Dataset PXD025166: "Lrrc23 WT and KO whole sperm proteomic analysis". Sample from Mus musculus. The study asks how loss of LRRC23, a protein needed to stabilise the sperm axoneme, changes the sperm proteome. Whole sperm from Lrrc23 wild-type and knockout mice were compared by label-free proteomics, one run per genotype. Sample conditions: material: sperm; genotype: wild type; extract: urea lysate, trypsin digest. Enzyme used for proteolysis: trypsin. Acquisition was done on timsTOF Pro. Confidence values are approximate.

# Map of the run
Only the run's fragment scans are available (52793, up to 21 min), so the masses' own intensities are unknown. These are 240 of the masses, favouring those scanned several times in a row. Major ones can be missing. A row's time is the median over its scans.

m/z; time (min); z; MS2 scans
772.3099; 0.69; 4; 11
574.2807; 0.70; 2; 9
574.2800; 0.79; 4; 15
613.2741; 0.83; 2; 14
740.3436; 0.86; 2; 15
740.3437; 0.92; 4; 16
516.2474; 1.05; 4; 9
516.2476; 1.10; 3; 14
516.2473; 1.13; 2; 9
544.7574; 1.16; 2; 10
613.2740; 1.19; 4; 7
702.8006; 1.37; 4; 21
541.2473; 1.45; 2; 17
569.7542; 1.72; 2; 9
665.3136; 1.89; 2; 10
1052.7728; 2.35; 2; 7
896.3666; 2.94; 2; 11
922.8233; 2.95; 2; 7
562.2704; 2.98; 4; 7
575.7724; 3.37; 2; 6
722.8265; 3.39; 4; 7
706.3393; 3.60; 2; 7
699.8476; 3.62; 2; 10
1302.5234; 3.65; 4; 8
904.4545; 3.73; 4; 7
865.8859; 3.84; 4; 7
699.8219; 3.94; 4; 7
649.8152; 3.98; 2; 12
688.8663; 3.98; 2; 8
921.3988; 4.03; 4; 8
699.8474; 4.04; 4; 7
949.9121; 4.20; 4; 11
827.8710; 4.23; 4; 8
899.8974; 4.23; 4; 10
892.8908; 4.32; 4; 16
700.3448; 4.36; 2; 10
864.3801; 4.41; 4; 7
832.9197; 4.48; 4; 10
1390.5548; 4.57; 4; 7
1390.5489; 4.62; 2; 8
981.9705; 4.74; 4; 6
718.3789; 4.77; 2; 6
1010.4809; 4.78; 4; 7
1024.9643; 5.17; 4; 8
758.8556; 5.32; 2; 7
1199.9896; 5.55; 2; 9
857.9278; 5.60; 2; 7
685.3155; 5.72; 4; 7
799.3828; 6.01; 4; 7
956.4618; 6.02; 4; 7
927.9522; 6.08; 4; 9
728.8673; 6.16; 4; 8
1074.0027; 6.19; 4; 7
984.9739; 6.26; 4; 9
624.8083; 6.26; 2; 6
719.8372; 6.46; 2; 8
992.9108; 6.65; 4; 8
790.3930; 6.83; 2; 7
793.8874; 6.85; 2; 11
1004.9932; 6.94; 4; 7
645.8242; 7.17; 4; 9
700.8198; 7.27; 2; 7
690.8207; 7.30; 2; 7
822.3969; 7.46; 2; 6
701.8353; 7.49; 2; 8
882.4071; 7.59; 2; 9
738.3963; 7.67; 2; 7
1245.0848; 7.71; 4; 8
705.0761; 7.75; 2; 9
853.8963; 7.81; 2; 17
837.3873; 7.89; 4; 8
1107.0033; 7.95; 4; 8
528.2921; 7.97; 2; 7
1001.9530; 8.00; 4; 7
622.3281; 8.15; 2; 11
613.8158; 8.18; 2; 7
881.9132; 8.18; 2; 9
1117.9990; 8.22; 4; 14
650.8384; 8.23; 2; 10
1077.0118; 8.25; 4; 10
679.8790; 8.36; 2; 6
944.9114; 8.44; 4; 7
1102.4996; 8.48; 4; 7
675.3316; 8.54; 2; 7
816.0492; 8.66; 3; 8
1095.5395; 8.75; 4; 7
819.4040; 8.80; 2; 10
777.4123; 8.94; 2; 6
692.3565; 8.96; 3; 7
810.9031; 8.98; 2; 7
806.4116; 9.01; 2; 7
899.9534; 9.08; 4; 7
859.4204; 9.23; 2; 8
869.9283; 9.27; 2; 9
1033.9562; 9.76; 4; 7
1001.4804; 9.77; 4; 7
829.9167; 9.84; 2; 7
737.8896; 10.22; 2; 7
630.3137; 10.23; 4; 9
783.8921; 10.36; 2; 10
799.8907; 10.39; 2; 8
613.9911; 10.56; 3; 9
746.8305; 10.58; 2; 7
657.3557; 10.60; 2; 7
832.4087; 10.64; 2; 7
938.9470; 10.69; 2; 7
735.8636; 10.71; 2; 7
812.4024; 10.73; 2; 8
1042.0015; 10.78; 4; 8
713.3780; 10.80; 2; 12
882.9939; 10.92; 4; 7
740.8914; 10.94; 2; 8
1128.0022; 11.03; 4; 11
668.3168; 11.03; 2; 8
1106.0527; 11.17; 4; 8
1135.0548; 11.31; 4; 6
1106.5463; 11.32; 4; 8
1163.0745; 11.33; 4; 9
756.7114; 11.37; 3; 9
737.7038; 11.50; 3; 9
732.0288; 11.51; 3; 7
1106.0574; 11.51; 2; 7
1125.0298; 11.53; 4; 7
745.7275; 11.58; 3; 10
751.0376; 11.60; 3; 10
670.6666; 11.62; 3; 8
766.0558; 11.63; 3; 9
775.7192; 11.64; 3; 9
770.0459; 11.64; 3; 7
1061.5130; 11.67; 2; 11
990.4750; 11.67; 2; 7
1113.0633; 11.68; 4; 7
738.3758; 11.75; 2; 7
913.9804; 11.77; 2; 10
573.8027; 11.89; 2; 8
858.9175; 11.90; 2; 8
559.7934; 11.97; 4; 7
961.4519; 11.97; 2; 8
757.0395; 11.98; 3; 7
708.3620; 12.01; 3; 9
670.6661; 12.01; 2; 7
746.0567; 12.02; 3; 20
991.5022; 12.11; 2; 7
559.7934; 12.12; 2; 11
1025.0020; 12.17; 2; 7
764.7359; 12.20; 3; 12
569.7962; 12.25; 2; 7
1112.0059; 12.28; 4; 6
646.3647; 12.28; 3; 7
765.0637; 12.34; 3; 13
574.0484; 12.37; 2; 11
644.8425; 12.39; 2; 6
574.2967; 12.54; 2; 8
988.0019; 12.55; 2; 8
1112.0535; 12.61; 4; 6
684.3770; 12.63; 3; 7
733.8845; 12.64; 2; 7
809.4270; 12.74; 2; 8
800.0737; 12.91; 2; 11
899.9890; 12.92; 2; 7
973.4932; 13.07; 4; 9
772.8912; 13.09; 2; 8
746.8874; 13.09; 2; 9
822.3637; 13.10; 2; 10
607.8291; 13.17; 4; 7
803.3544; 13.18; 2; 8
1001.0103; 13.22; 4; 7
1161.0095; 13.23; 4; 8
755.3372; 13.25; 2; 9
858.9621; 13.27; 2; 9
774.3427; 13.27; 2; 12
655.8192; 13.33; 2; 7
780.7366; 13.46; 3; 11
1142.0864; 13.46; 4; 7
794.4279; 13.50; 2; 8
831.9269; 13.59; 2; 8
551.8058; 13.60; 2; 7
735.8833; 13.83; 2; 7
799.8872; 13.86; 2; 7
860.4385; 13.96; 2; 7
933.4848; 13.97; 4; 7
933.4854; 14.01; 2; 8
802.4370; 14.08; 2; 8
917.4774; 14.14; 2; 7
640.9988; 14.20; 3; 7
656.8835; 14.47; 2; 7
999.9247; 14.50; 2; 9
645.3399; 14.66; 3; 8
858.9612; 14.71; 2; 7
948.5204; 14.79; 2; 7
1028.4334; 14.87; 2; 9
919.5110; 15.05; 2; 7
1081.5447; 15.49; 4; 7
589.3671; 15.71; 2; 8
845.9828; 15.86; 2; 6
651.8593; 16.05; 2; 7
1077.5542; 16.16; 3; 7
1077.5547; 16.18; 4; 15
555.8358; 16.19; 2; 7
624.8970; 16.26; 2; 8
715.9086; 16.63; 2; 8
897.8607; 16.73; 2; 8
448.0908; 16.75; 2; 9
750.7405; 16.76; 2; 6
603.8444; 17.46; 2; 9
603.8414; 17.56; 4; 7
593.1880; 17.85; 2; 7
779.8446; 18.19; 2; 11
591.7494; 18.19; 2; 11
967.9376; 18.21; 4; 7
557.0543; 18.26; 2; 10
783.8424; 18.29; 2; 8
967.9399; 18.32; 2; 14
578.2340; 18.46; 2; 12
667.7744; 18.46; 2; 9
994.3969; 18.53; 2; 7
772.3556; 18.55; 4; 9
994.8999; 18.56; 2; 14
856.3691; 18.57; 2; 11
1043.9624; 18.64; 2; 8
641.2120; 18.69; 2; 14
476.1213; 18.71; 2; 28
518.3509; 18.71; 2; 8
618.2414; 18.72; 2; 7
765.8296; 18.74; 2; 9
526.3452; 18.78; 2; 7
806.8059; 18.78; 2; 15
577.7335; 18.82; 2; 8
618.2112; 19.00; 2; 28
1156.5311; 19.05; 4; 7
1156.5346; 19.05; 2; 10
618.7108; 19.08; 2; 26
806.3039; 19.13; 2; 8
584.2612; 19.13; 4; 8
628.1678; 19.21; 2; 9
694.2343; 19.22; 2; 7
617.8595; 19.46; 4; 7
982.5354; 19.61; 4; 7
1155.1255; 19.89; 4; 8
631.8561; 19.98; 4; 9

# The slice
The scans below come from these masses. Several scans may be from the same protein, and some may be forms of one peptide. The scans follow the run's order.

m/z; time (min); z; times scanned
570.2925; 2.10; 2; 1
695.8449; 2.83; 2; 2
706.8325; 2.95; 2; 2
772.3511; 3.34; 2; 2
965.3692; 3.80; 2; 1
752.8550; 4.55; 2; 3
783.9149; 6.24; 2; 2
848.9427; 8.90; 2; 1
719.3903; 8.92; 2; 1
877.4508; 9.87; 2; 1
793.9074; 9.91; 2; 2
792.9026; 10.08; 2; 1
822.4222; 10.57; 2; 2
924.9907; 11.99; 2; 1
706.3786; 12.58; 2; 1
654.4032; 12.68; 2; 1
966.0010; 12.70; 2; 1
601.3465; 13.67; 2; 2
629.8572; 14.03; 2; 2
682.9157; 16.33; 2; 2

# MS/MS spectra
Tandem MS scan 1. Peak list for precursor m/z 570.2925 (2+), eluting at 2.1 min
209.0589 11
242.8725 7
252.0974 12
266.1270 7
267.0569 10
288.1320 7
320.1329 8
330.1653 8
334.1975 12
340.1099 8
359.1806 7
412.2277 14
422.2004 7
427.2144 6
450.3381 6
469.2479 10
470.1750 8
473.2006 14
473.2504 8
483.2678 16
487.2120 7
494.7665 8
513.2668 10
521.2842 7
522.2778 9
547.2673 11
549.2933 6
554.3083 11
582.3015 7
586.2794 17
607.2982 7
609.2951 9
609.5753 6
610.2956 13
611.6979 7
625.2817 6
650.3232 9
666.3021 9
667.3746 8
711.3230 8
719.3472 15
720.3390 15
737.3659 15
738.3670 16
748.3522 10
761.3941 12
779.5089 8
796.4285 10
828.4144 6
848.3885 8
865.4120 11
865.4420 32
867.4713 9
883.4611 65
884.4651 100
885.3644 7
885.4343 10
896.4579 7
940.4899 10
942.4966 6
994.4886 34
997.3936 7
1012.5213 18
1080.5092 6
Fragment annotation:
330.1653	SEL internal
334.1975	y6 2+
412.2277	y3
473.2006	b4
483.2678	y4
554.3083	y5
586.2794	b5
711.3230	b7-NH3
796.4285	y7
848.3885	b8-NH3
865.4120	b8
865.4420	y8-H2O
883.4611	y8
994.4886	y9-NH3
First choice: [Carbamidomethyl]-AQSELAAHQK
ID confidence: moderate, 75%
Other candidates: other (very weak, 25%)
Protein: Proteasome subunit alpha type-1 (Psma1, Q9R1P4), if the peptide is right

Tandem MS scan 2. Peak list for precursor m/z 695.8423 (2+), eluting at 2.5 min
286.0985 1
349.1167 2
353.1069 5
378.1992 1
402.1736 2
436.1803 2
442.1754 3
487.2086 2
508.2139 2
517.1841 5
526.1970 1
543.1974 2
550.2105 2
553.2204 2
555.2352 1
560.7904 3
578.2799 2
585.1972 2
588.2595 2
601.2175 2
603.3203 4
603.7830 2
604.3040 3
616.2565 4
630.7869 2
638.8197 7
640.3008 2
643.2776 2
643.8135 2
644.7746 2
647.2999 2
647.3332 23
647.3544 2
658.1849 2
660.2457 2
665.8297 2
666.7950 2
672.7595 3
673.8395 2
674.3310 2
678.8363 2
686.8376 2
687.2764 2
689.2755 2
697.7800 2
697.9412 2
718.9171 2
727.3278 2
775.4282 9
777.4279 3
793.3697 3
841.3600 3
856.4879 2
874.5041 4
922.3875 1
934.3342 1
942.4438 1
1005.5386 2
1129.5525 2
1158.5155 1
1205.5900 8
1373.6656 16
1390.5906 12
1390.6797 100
Fragment annotation:
378.1992	y4
517.1841	b5
588.2595	a6
616.2565	b6
638.8197	y13 2+
647.3332	y7
686.8376	precursor-H2O 2+
727.3278	b7-NH3
775.4282	y8
856.4879	y9-H2O
874.5041	y9
942.4438	b9
1205.5900	y12
1390.6797	precursor
First choice: NASDEVKPTASGSK
ID confidence: very strong, 99%
Other candidates: none
Protein: Izumo sperm-egg fusion protein 1 (Izumo1, Q9D9J7)

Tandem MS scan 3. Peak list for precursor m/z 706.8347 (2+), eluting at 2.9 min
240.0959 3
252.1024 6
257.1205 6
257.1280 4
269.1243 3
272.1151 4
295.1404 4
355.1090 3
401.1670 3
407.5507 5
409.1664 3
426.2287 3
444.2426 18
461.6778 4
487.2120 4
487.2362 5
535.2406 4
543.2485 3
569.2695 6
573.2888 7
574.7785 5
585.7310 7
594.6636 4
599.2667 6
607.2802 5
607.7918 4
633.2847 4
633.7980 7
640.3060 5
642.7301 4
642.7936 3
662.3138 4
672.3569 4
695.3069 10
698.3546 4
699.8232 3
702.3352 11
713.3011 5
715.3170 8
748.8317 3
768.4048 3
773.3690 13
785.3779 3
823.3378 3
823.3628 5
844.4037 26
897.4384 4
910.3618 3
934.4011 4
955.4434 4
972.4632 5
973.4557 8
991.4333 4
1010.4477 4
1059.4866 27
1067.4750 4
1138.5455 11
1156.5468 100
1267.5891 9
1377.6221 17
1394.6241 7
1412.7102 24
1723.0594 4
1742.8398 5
Fragment annotation:
240.0959	b2-NH3
257.1280	b2
401.1670	AAEE internal
426.2287	y4-H2O
444.2426	y4
569.2695	b5
573.2888	y5
633.7980	y12-H2O 2+
640.3060	b6
702.3352	y6
773.3690	y7
823.3628	b8-NH3
844.4037	y8
955.4434	y9-NH3
972.4632	y9
1059.4866	y10
1138.5455	y11-H2O
1156.5468	y11
1267.5891	y12-NH3
First choice: [Carbamidomethyl]-AQPSQAAEEPAEK
ID confidence: moderate, 70%
Other candidates: other (very weak, 30%)
Protein: Proteasome subunit alpha type-1 (Psma1, Q9R1P4), if the peptide is right

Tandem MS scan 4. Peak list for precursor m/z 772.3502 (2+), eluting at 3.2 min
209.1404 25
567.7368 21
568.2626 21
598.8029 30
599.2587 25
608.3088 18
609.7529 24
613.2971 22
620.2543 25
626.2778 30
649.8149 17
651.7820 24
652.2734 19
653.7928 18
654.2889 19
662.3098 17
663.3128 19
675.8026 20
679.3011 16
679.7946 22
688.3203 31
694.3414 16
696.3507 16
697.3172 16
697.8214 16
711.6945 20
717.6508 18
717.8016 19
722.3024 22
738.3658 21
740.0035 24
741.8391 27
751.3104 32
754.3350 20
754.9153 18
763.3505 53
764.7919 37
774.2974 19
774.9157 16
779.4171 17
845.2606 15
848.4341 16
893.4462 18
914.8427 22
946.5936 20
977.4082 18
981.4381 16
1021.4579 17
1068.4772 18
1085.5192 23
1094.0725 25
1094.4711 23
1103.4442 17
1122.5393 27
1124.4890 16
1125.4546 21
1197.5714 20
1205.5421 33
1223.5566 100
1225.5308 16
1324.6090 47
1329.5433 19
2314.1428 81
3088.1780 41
Fragment annotation:
651.7820	y13 2+
653.7928	b14-H2O 2+
654.2889	b14-NH3 2+
697.3172	b15-H2O 2+
697.8214	b15-NH3 2+
763.3505	precursor-H2O 2+
893.4462	b9
1103.4442	y11
1122.5393	b12
1205.5421	b13-H2O
1223.5566	b13
1324.6090	b14
First choice: VAAAQDHVTGDGTTSN
ID confidence: moderate, 70%
Other candidates: other (very weak, 30%)
Protein: T-complex protein 1 subunit zeta-2 (Cct6b, Q61390), if the peptide is right

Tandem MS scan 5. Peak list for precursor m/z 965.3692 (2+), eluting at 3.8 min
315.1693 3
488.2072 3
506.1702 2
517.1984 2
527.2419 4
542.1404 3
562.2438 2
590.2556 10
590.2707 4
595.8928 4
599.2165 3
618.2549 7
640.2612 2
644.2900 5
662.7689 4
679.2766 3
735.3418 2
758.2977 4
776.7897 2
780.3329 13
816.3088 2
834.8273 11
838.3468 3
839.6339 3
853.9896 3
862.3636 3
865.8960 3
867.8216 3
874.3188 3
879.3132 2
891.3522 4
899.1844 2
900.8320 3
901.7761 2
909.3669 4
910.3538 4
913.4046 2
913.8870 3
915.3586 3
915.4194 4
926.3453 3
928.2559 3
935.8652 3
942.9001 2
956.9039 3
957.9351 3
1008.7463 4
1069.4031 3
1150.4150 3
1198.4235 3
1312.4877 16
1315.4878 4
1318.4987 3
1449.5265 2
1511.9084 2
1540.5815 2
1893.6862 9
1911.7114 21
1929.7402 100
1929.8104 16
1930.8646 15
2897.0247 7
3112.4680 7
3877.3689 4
Fragment annotation:
590.2556	a5
618.2549	b5
679.2766	y5
780.3329	y6
834.8273	y13 2+
891.3522	y7-H2O
909.3669	y7
1069.4031	y8
1150.4150	b9
1198.4235	y9
1312.4877	y10
1449.5265	b12-NH3
1540.5815	y12
1929.7402	precursor
First choice: TC[Carbamidomethyl]QDINEC[Carbamidomethyl]ETTNEC[Carbamidomethyl]R
ID confidence: very strong, 99%
Other candidates: none
Protein: EGF-containing fibulin-like extracellular matrix protein 1 (Efemp1, Q8BPB5)

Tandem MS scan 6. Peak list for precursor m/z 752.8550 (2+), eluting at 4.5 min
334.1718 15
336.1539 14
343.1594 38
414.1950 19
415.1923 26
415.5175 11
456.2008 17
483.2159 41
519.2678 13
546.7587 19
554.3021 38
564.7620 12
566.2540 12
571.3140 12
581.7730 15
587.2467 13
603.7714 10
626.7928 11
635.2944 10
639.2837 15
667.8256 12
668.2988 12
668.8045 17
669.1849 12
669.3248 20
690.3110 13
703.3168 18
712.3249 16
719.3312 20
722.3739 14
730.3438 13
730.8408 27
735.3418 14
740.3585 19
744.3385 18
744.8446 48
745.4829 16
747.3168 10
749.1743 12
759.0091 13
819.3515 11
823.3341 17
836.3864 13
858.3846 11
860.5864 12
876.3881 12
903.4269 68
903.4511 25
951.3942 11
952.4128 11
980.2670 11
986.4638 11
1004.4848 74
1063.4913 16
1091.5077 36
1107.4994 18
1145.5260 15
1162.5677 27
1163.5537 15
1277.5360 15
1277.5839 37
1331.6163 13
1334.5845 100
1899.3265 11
Fragment annotation:
336.1539	TYA internal
343.1594	b3
414.1950	b4
483.2159	b5-H2O
554.3021	y5
581.7730	y11 2+
639.2837	y12 2+
669.3248	y6
740.3585	y7
744.3385	precursor-NH3 2+
747.3168	b7-H2O
836.3864	b8
903.4269	y8
951.3942	b9
986.4638	y9-H2O
1004.4848	y9
1091.5077	y10
1107.4994	b11
1145.5260	y11-NH3
1162.5677	y11
1277.5839	y12
1334.5845	y13
First choice: [Carbamidomethyl]-LGDASTYADGVHNK
ID confidence: strong, 85%
Other candidates: other (very weak, 15%)
Protein: Apolipoprotein A-IV (Apoa4, P06728)

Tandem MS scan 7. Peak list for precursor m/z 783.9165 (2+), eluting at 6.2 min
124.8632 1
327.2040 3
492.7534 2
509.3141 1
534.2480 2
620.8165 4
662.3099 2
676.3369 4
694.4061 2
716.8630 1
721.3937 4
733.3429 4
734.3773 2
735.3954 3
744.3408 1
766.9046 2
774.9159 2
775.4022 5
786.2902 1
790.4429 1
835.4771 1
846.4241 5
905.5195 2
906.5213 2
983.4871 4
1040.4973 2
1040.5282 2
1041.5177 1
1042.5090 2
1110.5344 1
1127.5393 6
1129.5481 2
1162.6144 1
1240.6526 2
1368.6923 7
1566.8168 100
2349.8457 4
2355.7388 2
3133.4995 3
Fragment annotation:
327.2040	b3
509.3141	b5-H2O
534.2480	y4
620.8165	y11 2+
662.3099	y5
676.3369	y12-NH3 2+
721.3937	b7
733.3429	y6
734.3773	y13 2+
774.9159	precursor-H2O 2+
775.4022	precursor-NH3 2+
846.4241	y7
905.5195	b9
906.5213	b9 isotope
983.4871	y8
1040.4973	y9
1110.5344	y10-NH3
1127.5393	y10
1162.6144	b11
1368.6923	y12
1566.8168	precursor
First choice: VVQLSGHLAQETER
ID confidence: very strong, 99%
Other candidates: none
Protein: Apolipoprotein A-IV (Apoa4, P06728)

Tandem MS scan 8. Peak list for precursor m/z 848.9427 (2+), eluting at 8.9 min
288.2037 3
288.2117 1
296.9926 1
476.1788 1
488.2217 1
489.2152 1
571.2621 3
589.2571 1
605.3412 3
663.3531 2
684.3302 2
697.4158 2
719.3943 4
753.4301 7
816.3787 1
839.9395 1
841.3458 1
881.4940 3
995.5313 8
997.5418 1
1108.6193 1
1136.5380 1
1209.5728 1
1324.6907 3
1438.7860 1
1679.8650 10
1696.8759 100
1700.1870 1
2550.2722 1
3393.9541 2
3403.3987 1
Fragment annotation:
288.2037	y2
488.2217	b4
571.2621	b5-H2O
589.2571	b5
605.3412	y11 2+
684.3302	b6-H2O
719.3943	y13 2+
753.4301	y7
816.3787	b7
839.9395	precursor-H2O 2+
881.4940	y8
995.5313	y9
1108.6193	y10
1209.5728	b11
1324.6907	y12
1696.8759	precursor
First choice: C[Carbamidomethyl]VLDTINQGHATVIR
ID confidence: very strong, 99%
Other candidates: none
Protein: Izumo sperm-egg fusion protein 1 (Izumo1, Q9D9J7)

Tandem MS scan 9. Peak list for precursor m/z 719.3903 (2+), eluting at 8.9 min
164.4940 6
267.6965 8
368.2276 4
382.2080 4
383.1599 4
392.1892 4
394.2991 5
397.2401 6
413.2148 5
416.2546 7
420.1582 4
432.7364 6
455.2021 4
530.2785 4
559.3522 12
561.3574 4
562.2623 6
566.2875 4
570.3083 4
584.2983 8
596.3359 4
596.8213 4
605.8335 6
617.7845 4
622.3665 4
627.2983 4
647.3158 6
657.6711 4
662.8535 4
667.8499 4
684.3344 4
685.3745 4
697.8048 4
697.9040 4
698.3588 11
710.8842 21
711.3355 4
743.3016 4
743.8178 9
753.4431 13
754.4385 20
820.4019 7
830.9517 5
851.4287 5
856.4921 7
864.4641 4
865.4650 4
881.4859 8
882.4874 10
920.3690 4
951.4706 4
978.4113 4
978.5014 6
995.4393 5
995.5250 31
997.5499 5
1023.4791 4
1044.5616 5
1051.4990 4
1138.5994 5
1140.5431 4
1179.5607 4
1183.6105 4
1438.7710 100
Compared with scan 8, the neutral mass is about 259.10 Da lighter. Shared peaks include scan 8's y7, y8 and y9.
Fragment annotation:
432.7364	y8-NH3 2+
559.3522	y5
596.3359	y11-H2O 2+
596.8213	y11-NH3 2+
662.8535	y12 2+
710.8842	precursor-NH3 2+
753.4431	y7
864.4641	y8-NH3
865.4650	y8-NH3 isotope
881.4859	y8
978.5014	y9-NH3
995.5250	y9
1051.4990	b10
First choice: LDTINQGHATVIR
ID confidence: very strong, 99%
Other candidates: none
Protein: Izumo sperm-egg fusion protein 1 (Izumo1, Q9D9J7)

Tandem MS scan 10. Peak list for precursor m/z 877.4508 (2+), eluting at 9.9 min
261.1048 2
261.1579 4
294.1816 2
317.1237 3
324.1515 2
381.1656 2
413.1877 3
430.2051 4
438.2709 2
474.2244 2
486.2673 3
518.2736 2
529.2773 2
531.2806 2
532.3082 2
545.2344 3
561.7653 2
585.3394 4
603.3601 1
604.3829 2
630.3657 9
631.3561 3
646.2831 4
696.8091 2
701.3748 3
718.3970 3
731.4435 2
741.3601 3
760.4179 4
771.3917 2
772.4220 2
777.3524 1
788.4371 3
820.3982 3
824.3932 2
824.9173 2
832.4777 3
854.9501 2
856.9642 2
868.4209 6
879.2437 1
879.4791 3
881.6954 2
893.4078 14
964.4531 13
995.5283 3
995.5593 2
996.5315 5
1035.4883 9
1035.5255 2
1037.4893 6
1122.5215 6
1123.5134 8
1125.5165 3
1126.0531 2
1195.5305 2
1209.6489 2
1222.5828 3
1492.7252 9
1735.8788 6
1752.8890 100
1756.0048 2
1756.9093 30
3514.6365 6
Fragment annotation:
317.1237	b2
430.2051	b3
545.2344	b4
646.2831	b5
741.3601	b6-H2O
760.4179	y14-NH3 2+
868.4209	precursor-H2O 2+
995.5283	y9
1195.5305	b10
1209.6489	y11
First choice: [Carbamidomethyl]-C[Carbamidomethyl]VLDTINQGHATVIR
ID confidence: weak, 40%
Other candidates: other (weak, 60%)
Protein: Izumo sperm-egg fusion protein 1 (Izumo1, Q9D9J7), if the peptide is right

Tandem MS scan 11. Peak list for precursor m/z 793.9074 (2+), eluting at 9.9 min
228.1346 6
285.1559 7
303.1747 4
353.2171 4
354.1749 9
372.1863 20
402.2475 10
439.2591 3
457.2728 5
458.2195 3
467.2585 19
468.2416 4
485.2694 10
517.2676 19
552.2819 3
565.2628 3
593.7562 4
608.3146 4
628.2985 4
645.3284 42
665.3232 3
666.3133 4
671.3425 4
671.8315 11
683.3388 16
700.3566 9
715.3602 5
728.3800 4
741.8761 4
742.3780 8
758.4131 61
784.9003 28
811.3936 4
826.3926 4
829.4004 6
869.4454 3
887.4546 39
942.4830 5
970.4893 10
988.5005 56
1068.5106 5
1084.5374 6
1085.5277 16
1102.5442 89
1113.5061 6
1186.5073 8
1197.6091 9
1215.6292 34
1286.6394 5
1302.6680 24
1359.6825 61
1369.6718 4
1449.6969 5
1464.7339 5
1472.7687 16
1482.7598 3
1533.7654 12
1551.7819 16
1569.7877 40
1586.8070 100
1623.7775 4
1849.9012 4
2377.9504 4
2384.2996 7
Fragment annotation:
228.1346	b2
285.1559	b3
303.1747	y2
354.1749	b4-H2O
372.1863	b4
402.2475	y3
457.2728	a5
458.2195	INTE internal
467.2585	b5-H2O
468.2416	b5-NH3
485.2694	b5
517.2676	y4
608.3146	y10 2+
628.2985	y5-NH3
645.3284	y5
671.3425	y12-H2O 2+
671.8315	y12-NH3 2+
683.3388	b7-NH3
700.3566	b7
728.3800	y13-NH3 2+
758.4131	y6
784.9003	precursor-H2O 2+
811.3936	b8-H2O
829.4004	b8
869.4454	y7-H2O
887.4546	y7
942.4830	b9
970.4893	y8-H2O
988.5005	y8
1084.5374	y9-H2O
1085.5277	y9-NH3
1102.5442	y9
1197.6091	y10-H2O
1215.6292	y10
1302.6680	y11
1359.6825	y12
1472.7687	y13
1586.8070	precursor
First choice: NLGSINTELQDVQR
ID confidence: very strong, 99%
Other candidates: none
Protein: Vesicle-trafficking protein SEC22b (Sec22b, O08547)

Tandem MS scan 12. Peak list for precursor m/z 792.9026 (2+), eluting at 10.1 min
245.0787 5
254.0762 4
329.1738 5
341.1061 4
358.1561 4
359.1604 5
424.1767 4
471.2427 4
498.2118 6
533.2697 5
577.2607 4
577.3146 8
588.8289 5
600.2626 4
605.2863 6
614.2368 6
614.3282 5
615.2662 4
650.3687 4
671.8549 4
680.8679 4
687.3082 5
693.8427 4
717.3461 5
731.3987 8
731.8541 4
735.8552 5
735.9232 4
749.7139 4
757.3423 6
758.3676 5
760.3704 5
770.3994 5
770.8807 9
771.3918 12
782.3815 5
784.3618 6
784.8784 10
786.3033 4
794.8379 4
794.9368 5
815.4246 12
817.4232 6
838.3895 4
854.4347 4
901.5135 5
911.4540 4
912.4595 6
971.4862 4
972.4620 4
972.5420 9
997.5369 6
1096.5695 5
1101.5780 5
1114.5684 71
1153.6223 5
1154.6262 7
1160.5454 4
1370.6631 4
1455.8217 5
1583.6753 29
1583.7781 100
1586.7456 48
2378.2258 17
Fragment annotation:
245.0787	b2
358.1561	b3
471.2427	b4
605.2863	y6
614.3282	y12 2+
770.3994	b7
815.4246	y8
1096.5695	y11-H2O
1114.5684	y11
First choice: DEILPTTPISEQKGG
ID confidence: moderate, 65%
Other candidates: other (very weak, 35%)
Protein: Small ribosomal subunit protein uS3 (Rps3, P62908), if the peptide is right

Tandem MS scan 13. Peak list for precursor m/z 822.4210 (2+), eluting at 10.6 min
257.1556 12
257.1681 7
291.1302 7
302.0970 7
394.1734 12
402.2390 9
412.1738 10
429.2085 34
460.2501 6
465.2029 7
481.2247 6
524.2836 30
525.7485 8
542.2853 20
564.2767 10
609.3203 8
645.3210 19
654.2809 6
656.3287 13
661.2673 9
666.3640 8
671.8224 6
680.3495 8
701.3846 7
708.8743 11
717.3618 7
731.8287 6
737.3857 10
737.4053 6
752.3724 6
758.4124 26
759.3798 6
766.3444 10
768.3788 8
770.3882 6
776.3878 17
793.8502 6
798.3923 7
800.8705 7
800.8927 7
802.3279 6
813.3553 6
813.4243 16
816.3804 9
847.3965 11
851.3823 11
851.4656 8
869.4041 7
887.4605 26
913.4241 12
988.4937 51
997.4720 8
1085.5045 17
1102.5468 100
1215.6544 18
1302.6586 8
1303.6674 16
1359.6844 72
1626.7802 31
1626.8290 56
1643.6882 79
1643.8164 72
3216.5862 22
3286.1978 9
Against scan 11, this peptide measures about 57.03 Da heavier. The peaks in common include that scan's y5, y6, y7, y8, y9, y10, y11 and y12. Moved by the same mass: scan 11's b4 to 429.2085, b5 to 542.2853.
Fragment annotation:
402.2390	y3
429.2085	b4
524.2836	b5-H2O
542.2853	b5
645.3210	y5
656.3287	b6
671.8224	y12-NH3 2+
680.3495	y12 2+
758.4124	y6
813.4243	precursor-H2O 2+
869.4041	b8-NH3
887.4605	y7
988.4937	y8
1085.5045	y9-NH3
1102.5468	y9
1215.6544	y10
1302.6586	y11
1359.6844	y12
First choice: [Carbamidomethyl]-NLGSINTELQDVQR
ID confidence: moderate, 70%
Other candidates: other (very weak, 30%)
Protein: Vesicle-trafficking protein SEC22b (Sec22b, O08547), if the peptide is right

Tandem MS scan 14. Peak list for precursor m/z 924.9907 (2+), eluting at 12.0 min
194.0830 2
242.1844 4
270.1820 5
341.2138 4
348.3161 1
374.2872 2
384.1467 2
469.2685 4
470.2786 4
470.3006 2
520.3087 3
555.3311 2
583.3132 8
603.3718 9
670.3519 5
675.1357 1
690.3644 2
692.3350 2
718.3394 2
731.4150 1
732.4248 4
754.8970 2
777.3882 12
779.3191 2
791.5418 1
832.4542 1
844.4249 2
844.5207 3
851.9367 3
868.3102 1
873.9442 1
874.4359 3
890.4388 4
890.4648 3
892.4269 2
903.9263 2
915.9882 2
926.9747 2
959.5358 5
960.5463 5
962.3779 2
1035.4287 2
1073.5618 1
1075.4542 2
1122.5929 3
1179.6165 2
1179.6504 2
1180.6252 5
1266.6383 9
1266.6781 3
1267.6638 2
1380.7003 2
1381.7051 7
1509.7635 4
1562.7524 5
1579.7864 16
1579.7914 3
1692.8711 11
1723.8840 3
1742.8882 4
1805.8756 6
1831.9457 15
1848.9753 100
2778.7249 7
Fragment annotation:
242.1844	a2
270.1820	b2
341.2138	b3
469.2685	b4
583.3132	b5
603.3718	y5
670.3519	b6
754.8970	y13 2+
844.5207	y7
890.4388	b8
915.9882	precursor-H2O 2+
959.5358	y8
960.5463	y8 isotope
1122.5929	y9
1179.6165	y10
1266.6383	y11
1380.7003	y12
1562.7524	y14-NH3
1579.7914	y14
1692.8711	y15
First choice: [Carbamidomethyl]-VLAQNSGYDLQETLIK
ID confidence: strong, 90%
Other candidates: none
Protein: T-complex protein 1 subunit zeta-2 (Cct6b, Q61390)

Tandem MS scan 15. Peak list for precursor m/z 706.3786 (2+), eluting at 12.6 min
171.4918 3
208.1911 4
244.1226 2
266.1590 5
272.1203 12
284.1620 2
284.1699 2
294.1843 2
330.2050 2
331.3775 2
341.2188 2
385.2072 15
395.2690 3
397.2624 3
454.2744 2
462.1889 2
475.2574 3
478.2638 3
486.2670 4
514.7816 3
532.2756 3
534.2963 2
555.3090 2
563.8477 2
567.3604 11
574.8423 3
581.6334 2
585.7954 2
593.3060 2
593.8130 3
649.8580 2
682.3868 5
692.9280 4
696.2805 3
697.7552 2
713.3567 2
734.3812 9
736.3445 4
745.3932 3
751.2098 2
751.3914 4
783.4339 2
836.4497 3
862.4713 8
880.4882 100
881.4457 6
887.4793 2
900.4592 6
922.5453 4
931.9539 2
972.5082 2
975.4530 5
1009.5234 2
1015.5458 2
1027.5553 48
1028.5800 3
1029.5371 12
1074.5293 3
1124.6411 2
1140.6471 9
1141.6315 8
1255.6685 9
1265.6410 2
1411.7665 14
Fragment annotation:
266.1590	y2-H2O
272.1203	b2
284.1699	y2
385.2072	b3
454.2744	y4
532.2756	b4
567.3604	y5
682.3868	y6
783.4339	y7
862.4713	y8-H2O
880.4882	y8
1027.5553	y9
1140.6471	y10
1255.6685	y11
1265.6410	b11
First choice: [Carbamidomethyl]-VDLFPTDIGLHK
ID confidence: strong, 90%
Other candidates: none
Protein: Protein-glutamine gamma-glutamyltransferase 2 (Tgm2, P21981)

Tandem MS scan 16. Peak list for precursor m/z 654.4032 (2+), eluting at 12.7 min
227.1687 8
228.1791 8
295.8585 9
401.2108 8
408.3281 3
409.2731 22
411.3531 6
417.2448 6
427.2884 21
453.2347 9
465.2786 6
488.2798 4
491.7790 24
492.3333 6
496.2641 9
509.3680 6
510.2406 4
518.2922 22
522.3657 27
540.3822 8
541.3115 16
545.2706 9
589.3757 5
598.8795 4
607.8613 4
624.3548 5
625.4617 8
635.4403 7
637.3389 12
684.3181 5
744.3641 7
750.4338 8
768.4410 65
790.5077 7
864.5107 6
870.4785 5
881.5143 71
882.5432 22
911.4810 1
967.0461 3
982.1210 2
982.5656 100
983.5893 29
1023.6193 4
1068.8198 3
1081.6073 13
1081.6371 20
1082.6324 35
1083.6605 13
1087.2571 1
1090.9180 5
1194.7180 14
Fragment annotation:
409.2731	b4-H2O
417.2448	y3
427.2884	b4
465.2786	TLLH internal
491.7790	y8 2+
518.2922	y4
522.3657	b5-H2O
540.3822	b5
541.3115	y9 2+
635.4403	b6-H2O
637.3389	y5-H2O
750.4338	y6-H2O
768.4410	y6
790.5077	b7
864.5107	y7-NH3
881.5143	y7
982.5656	y8
1081.6371	y9
1194.7180	y10
First choice: ILVTLLHTLER
ID confidence: very strong, 99%
Other candidates: none
Protein: Acetyl-CoA acetyltransferase, cytosolic (Acat2, Q8CAY6)

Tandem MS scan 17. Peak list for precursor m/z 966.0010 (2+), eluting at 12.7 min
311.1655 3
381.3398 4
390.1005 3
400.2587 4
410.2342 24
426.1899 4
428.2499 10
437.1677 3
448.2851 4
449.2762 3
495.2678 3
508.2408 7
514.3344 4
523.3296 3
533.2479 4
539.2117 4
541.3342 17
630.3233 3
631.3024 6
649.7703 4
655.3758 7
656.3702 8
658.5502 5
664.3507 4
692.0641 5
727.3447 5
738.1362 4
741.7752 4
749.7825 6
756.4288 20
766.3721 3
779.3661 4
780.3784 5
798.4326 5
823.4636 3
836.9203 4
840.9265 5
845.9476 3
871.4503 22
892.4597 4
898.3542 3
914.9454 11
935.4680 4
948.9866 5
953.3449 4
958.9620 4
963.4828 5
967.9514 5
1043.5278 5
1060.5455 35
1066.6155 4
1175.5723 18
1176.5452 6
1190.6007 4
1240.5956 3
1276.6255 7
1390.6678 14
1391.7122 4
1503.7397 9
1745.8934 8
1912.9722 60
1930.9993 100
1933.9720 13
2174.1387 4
Fragment annotation:
410.2342	b4-H2O
428.2499	b4
541.3342	b5
655.3758	b6
664.3507	y6
756.4288	b7
836.9203	y16-NH3 2+
871.4503	b8
892.4597	y8
1043.5278	y10-NH3
1060.5455	y10
1175.5723	y11
1276.6255	y12
1390.6678	y13
1503.7397	y14
1930.9993	precursor
First choice: [Carbamidomethyl]-LASVLNTDPALDSELTSK
ID confidence: moderate, 75%
Other candidates: other (very weak, 25%)
Protein: Dipeptidyl peptidase 3 (Dpp3, Q99KK7), if the peptide is right

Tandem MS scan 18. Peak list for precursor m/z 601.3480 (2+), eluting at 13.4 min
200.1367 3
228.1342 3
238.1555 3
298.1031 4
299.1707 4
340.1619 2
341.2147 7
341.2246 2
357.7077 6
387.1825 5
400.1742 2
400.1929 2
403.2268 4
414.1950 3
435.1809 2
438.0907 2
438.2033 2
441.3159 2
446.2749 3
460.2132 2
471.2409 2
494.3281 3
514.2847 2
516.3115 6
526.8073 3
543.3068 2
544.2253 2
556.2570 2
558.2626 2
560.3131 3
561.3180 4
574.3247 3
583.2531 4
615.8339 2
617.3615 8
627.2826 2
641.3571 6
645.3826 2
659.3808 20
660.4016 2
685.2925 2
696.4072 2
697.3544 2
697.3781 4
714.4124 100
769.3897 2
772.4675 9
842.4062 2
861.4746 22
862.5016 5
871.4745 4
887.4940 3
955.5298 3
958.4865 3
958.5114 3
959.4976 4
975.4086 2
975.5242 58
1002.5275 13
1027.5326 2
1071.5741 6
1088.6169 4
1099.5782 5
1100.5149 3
Fragment annotation:
200.1367	LN-CO internal
228.1342	LN internal
341.2147	b3
357.7077	y6 2+
403.2268	y3
460.2132	NFPT internal
516.3115	y4
617.3615	y5
696.4072	y6-H2O
697.3781	y6-NH3
714.4124	y6
861.4746	y7
958.5114	y8-NH3
975.5242	y8
1071.5741	y9-NH3
1088.6169	y9
First choice: LLNFPTIVER
ID confidence: very strong, 99%
Other candidates: none
Protein: ATPase GET3 (Get3, O54984)
Further peaks fit a co-eluting peptide: EADDIVNWLK, 2+, precursor 601.81. Ions: y3 446.2749, b5 544.2253, y4 560.3131, y5 659.3808, y6 772.4675, y7 887.4940, y8 1002.5275

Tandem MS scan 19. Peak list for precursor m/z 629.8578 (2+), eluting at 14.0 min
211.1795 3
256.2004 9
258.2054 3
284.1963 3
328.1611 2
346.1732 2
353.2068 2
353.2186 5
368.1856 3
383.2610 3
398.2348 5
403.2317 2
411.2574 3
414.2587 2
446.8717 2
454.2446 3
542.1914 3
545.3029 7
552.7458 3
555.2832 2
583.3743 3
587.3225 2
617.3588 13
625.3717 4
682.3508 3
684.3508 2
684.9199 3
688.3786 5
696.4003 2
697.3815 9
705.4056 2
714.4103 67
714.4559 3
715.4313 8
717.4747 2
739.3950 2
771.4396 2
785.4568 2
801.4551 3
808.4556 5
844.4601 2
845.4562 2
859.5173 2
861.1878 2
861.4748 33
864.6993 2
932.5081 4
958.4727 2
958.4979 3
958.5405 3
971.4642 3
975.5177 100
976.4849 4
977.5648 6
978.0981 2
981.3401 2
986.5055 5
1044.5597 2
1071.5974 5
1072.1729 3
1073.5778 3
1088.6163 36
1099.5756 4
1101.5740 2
Against scan 18, the neutral mass is about 57.02 Da heavier. Recurring here: scan 18's y3, y5, y6, y7, y8 and y9. Moved by the same mass: that scan's b3 to 398.2348.
Fragment annotation:
256.2004	a2
284.1963	b2
328.1611	FPT-H2O internal
346.1732	FPT internal
398.2348	b3
403.2317	y3
411.2574	PTIV internal
545.3029	b4
617.3588	y5
696.4003	y6-H2O
697.3815	y6-NH3
714.4103	y6
844.4601	y7-NH3
861.4748	y7
958.4979	y8-NH3
975.5177	y8
1071.5974	y9-NH3
1088.6163	y9
First choice: [Carbamidomethyl]-LLNFPTIVER
ID confidence: strong, 85%
Other candidates: other (very weak, 15%)
Protein: ATPase GET3 (Get3, O54984)

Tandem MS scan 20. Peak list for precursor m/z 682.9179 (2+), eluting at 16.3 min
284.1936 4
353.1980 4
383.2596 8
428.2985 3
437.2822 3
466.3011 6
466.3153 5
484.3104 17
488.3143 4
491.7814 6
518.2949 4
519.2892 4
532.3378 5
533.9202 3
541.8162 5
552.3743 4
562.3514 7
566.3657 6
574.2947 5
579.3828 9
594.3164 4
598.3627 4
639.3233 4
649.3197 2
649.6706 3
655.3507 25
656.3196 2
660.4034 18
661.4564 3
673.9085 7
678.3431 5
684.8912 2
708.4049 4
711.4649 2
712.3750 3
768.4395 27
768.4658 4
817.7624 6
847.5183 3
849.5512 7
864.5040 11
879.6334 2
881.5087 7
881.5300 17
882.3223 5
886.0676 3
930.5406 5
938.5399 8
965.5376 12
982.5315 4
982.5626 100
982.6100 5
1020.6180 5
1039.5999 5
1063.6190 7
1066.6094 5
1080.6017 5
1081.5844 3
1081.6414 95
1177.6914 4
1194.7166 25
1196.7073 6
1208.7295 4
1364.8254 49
Relative to scan 16, this peptide measures about 57.03 Da heavier. Shared peaks include that scan's y4, y6, y7, y8, y8 2+, y9 and y10. Moved by the same mass: scan 16's b4 to 484.3104.
Fragment annotation:
284.1936	b2
383.2596	b3
466.3011	b4-H2O
484.3104	b4
491.7814	y8 2+
518.2949	y4
579.3828	b5-H2O
655.3507	y5
673.9085	precursor-H2O 2+
768.4395	y6
864.5040	y7-NH3
881.5300	y7
965.5376	y8-NH3
982.5626	y8
1063.6190	y9-H2O
1081.6414	y9
1177.6914	y10-NH3
1194.7166	y10
1364.8254	precursor
First choice: [Carbamidomethyl]-ILVTLLHTLER
ID confidence: strong, 85%
Other candidates: other (very weak, 15%)
Protein: Acetyl-CoA acetyltransferase, cytosolic (Acat2, Q8CAY6)

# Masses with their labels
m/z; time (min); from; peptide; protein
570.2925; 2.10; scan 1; [Carbamidomethyl]-AQSELAAHQK (uncertain); Psma1, if the peptide is right
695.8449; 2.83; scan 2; NASDEVKPTASGSK; Izumo1
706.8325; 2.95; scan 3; [Carbamidomethyl]-AQPSQAAEEPAEK (uncertain); Psma1, if the peptide is right
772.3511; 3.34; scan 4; VAAAQDHVTGDGTTSN (uncertain); Cct6b, if the peptide is right
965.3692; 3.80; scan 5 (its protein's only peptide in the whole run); TC[Carbamidomethyl]QDINEC[Carbamidomethyl]ETTNEC[Carbamidomethyl]R; Efemp1 (rests on one peptide)
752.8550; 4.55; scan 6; [Carbamidomethyl]-LGDASTYADGVHNK; Apoa4
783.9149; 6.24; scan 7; VVQLSGHLAQETER; Apoa4
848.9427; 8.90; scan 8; C[Carbamidomethyl]VLDTINQGHATVIR; Izumo1
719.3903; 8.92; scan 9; LDTINQGHATVIR; Izumo1
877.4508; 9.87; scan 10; [Carbamidomethyl]-C[Carbamidomethyl]VLDTINQGHATVIR (only a guess); Izumo1, if the peptide is right
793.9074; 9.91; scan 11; NLGSINTELQDVQR; Sec22b
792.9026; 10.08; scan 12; DEILPTTPISEQKGG (uncertain); Rps3, if the peptide is right
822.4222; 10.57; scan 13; [Carbamidomethyl]-NLGSINTELQDVQR (uncertain); Sec22b, if the peptide is right
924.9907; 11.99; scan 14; [Carbamidomethyl]-VLAQNSGYDLQETLIK; Cct6b
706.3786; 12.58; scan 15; [Carbamidomethyl]-VDLFPTDIGLHK; Tgm2
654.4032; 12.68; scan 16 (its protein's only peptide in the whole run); ILVTLLHTLER; Acat2 (rests on one peptide)
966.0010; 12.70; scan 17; [Carbamidomethyl]-LASVLNTDPALDSELTSK (uncertain); Dpp3, if the peptide is right
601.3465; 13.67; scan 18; LLNFPTIVER; Get3
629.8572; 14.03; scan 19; [Carbamidomethyl]-LLNFPTIVER; Get3
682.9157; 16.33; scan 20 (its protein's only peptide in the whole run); [Carbamidomethyl]-ILVTLLHTLER; Acat2 (rests on one peptide)

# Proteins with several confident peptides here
- Scans 2, 8 and 9: 3 peptides of Izumo sperm-egg fusion protein 1 (Izumo1, Q9D9J7). These scans cover residues 233-247 and 351-364 of its 397 residues. Scan 10 may belong here too.
- Scans 6 and 7: 2 peptides of Apolipoprotein A-IV (Apoa4, P06728). These scans cover residues 66-79 and 84-97 of its 395 residues.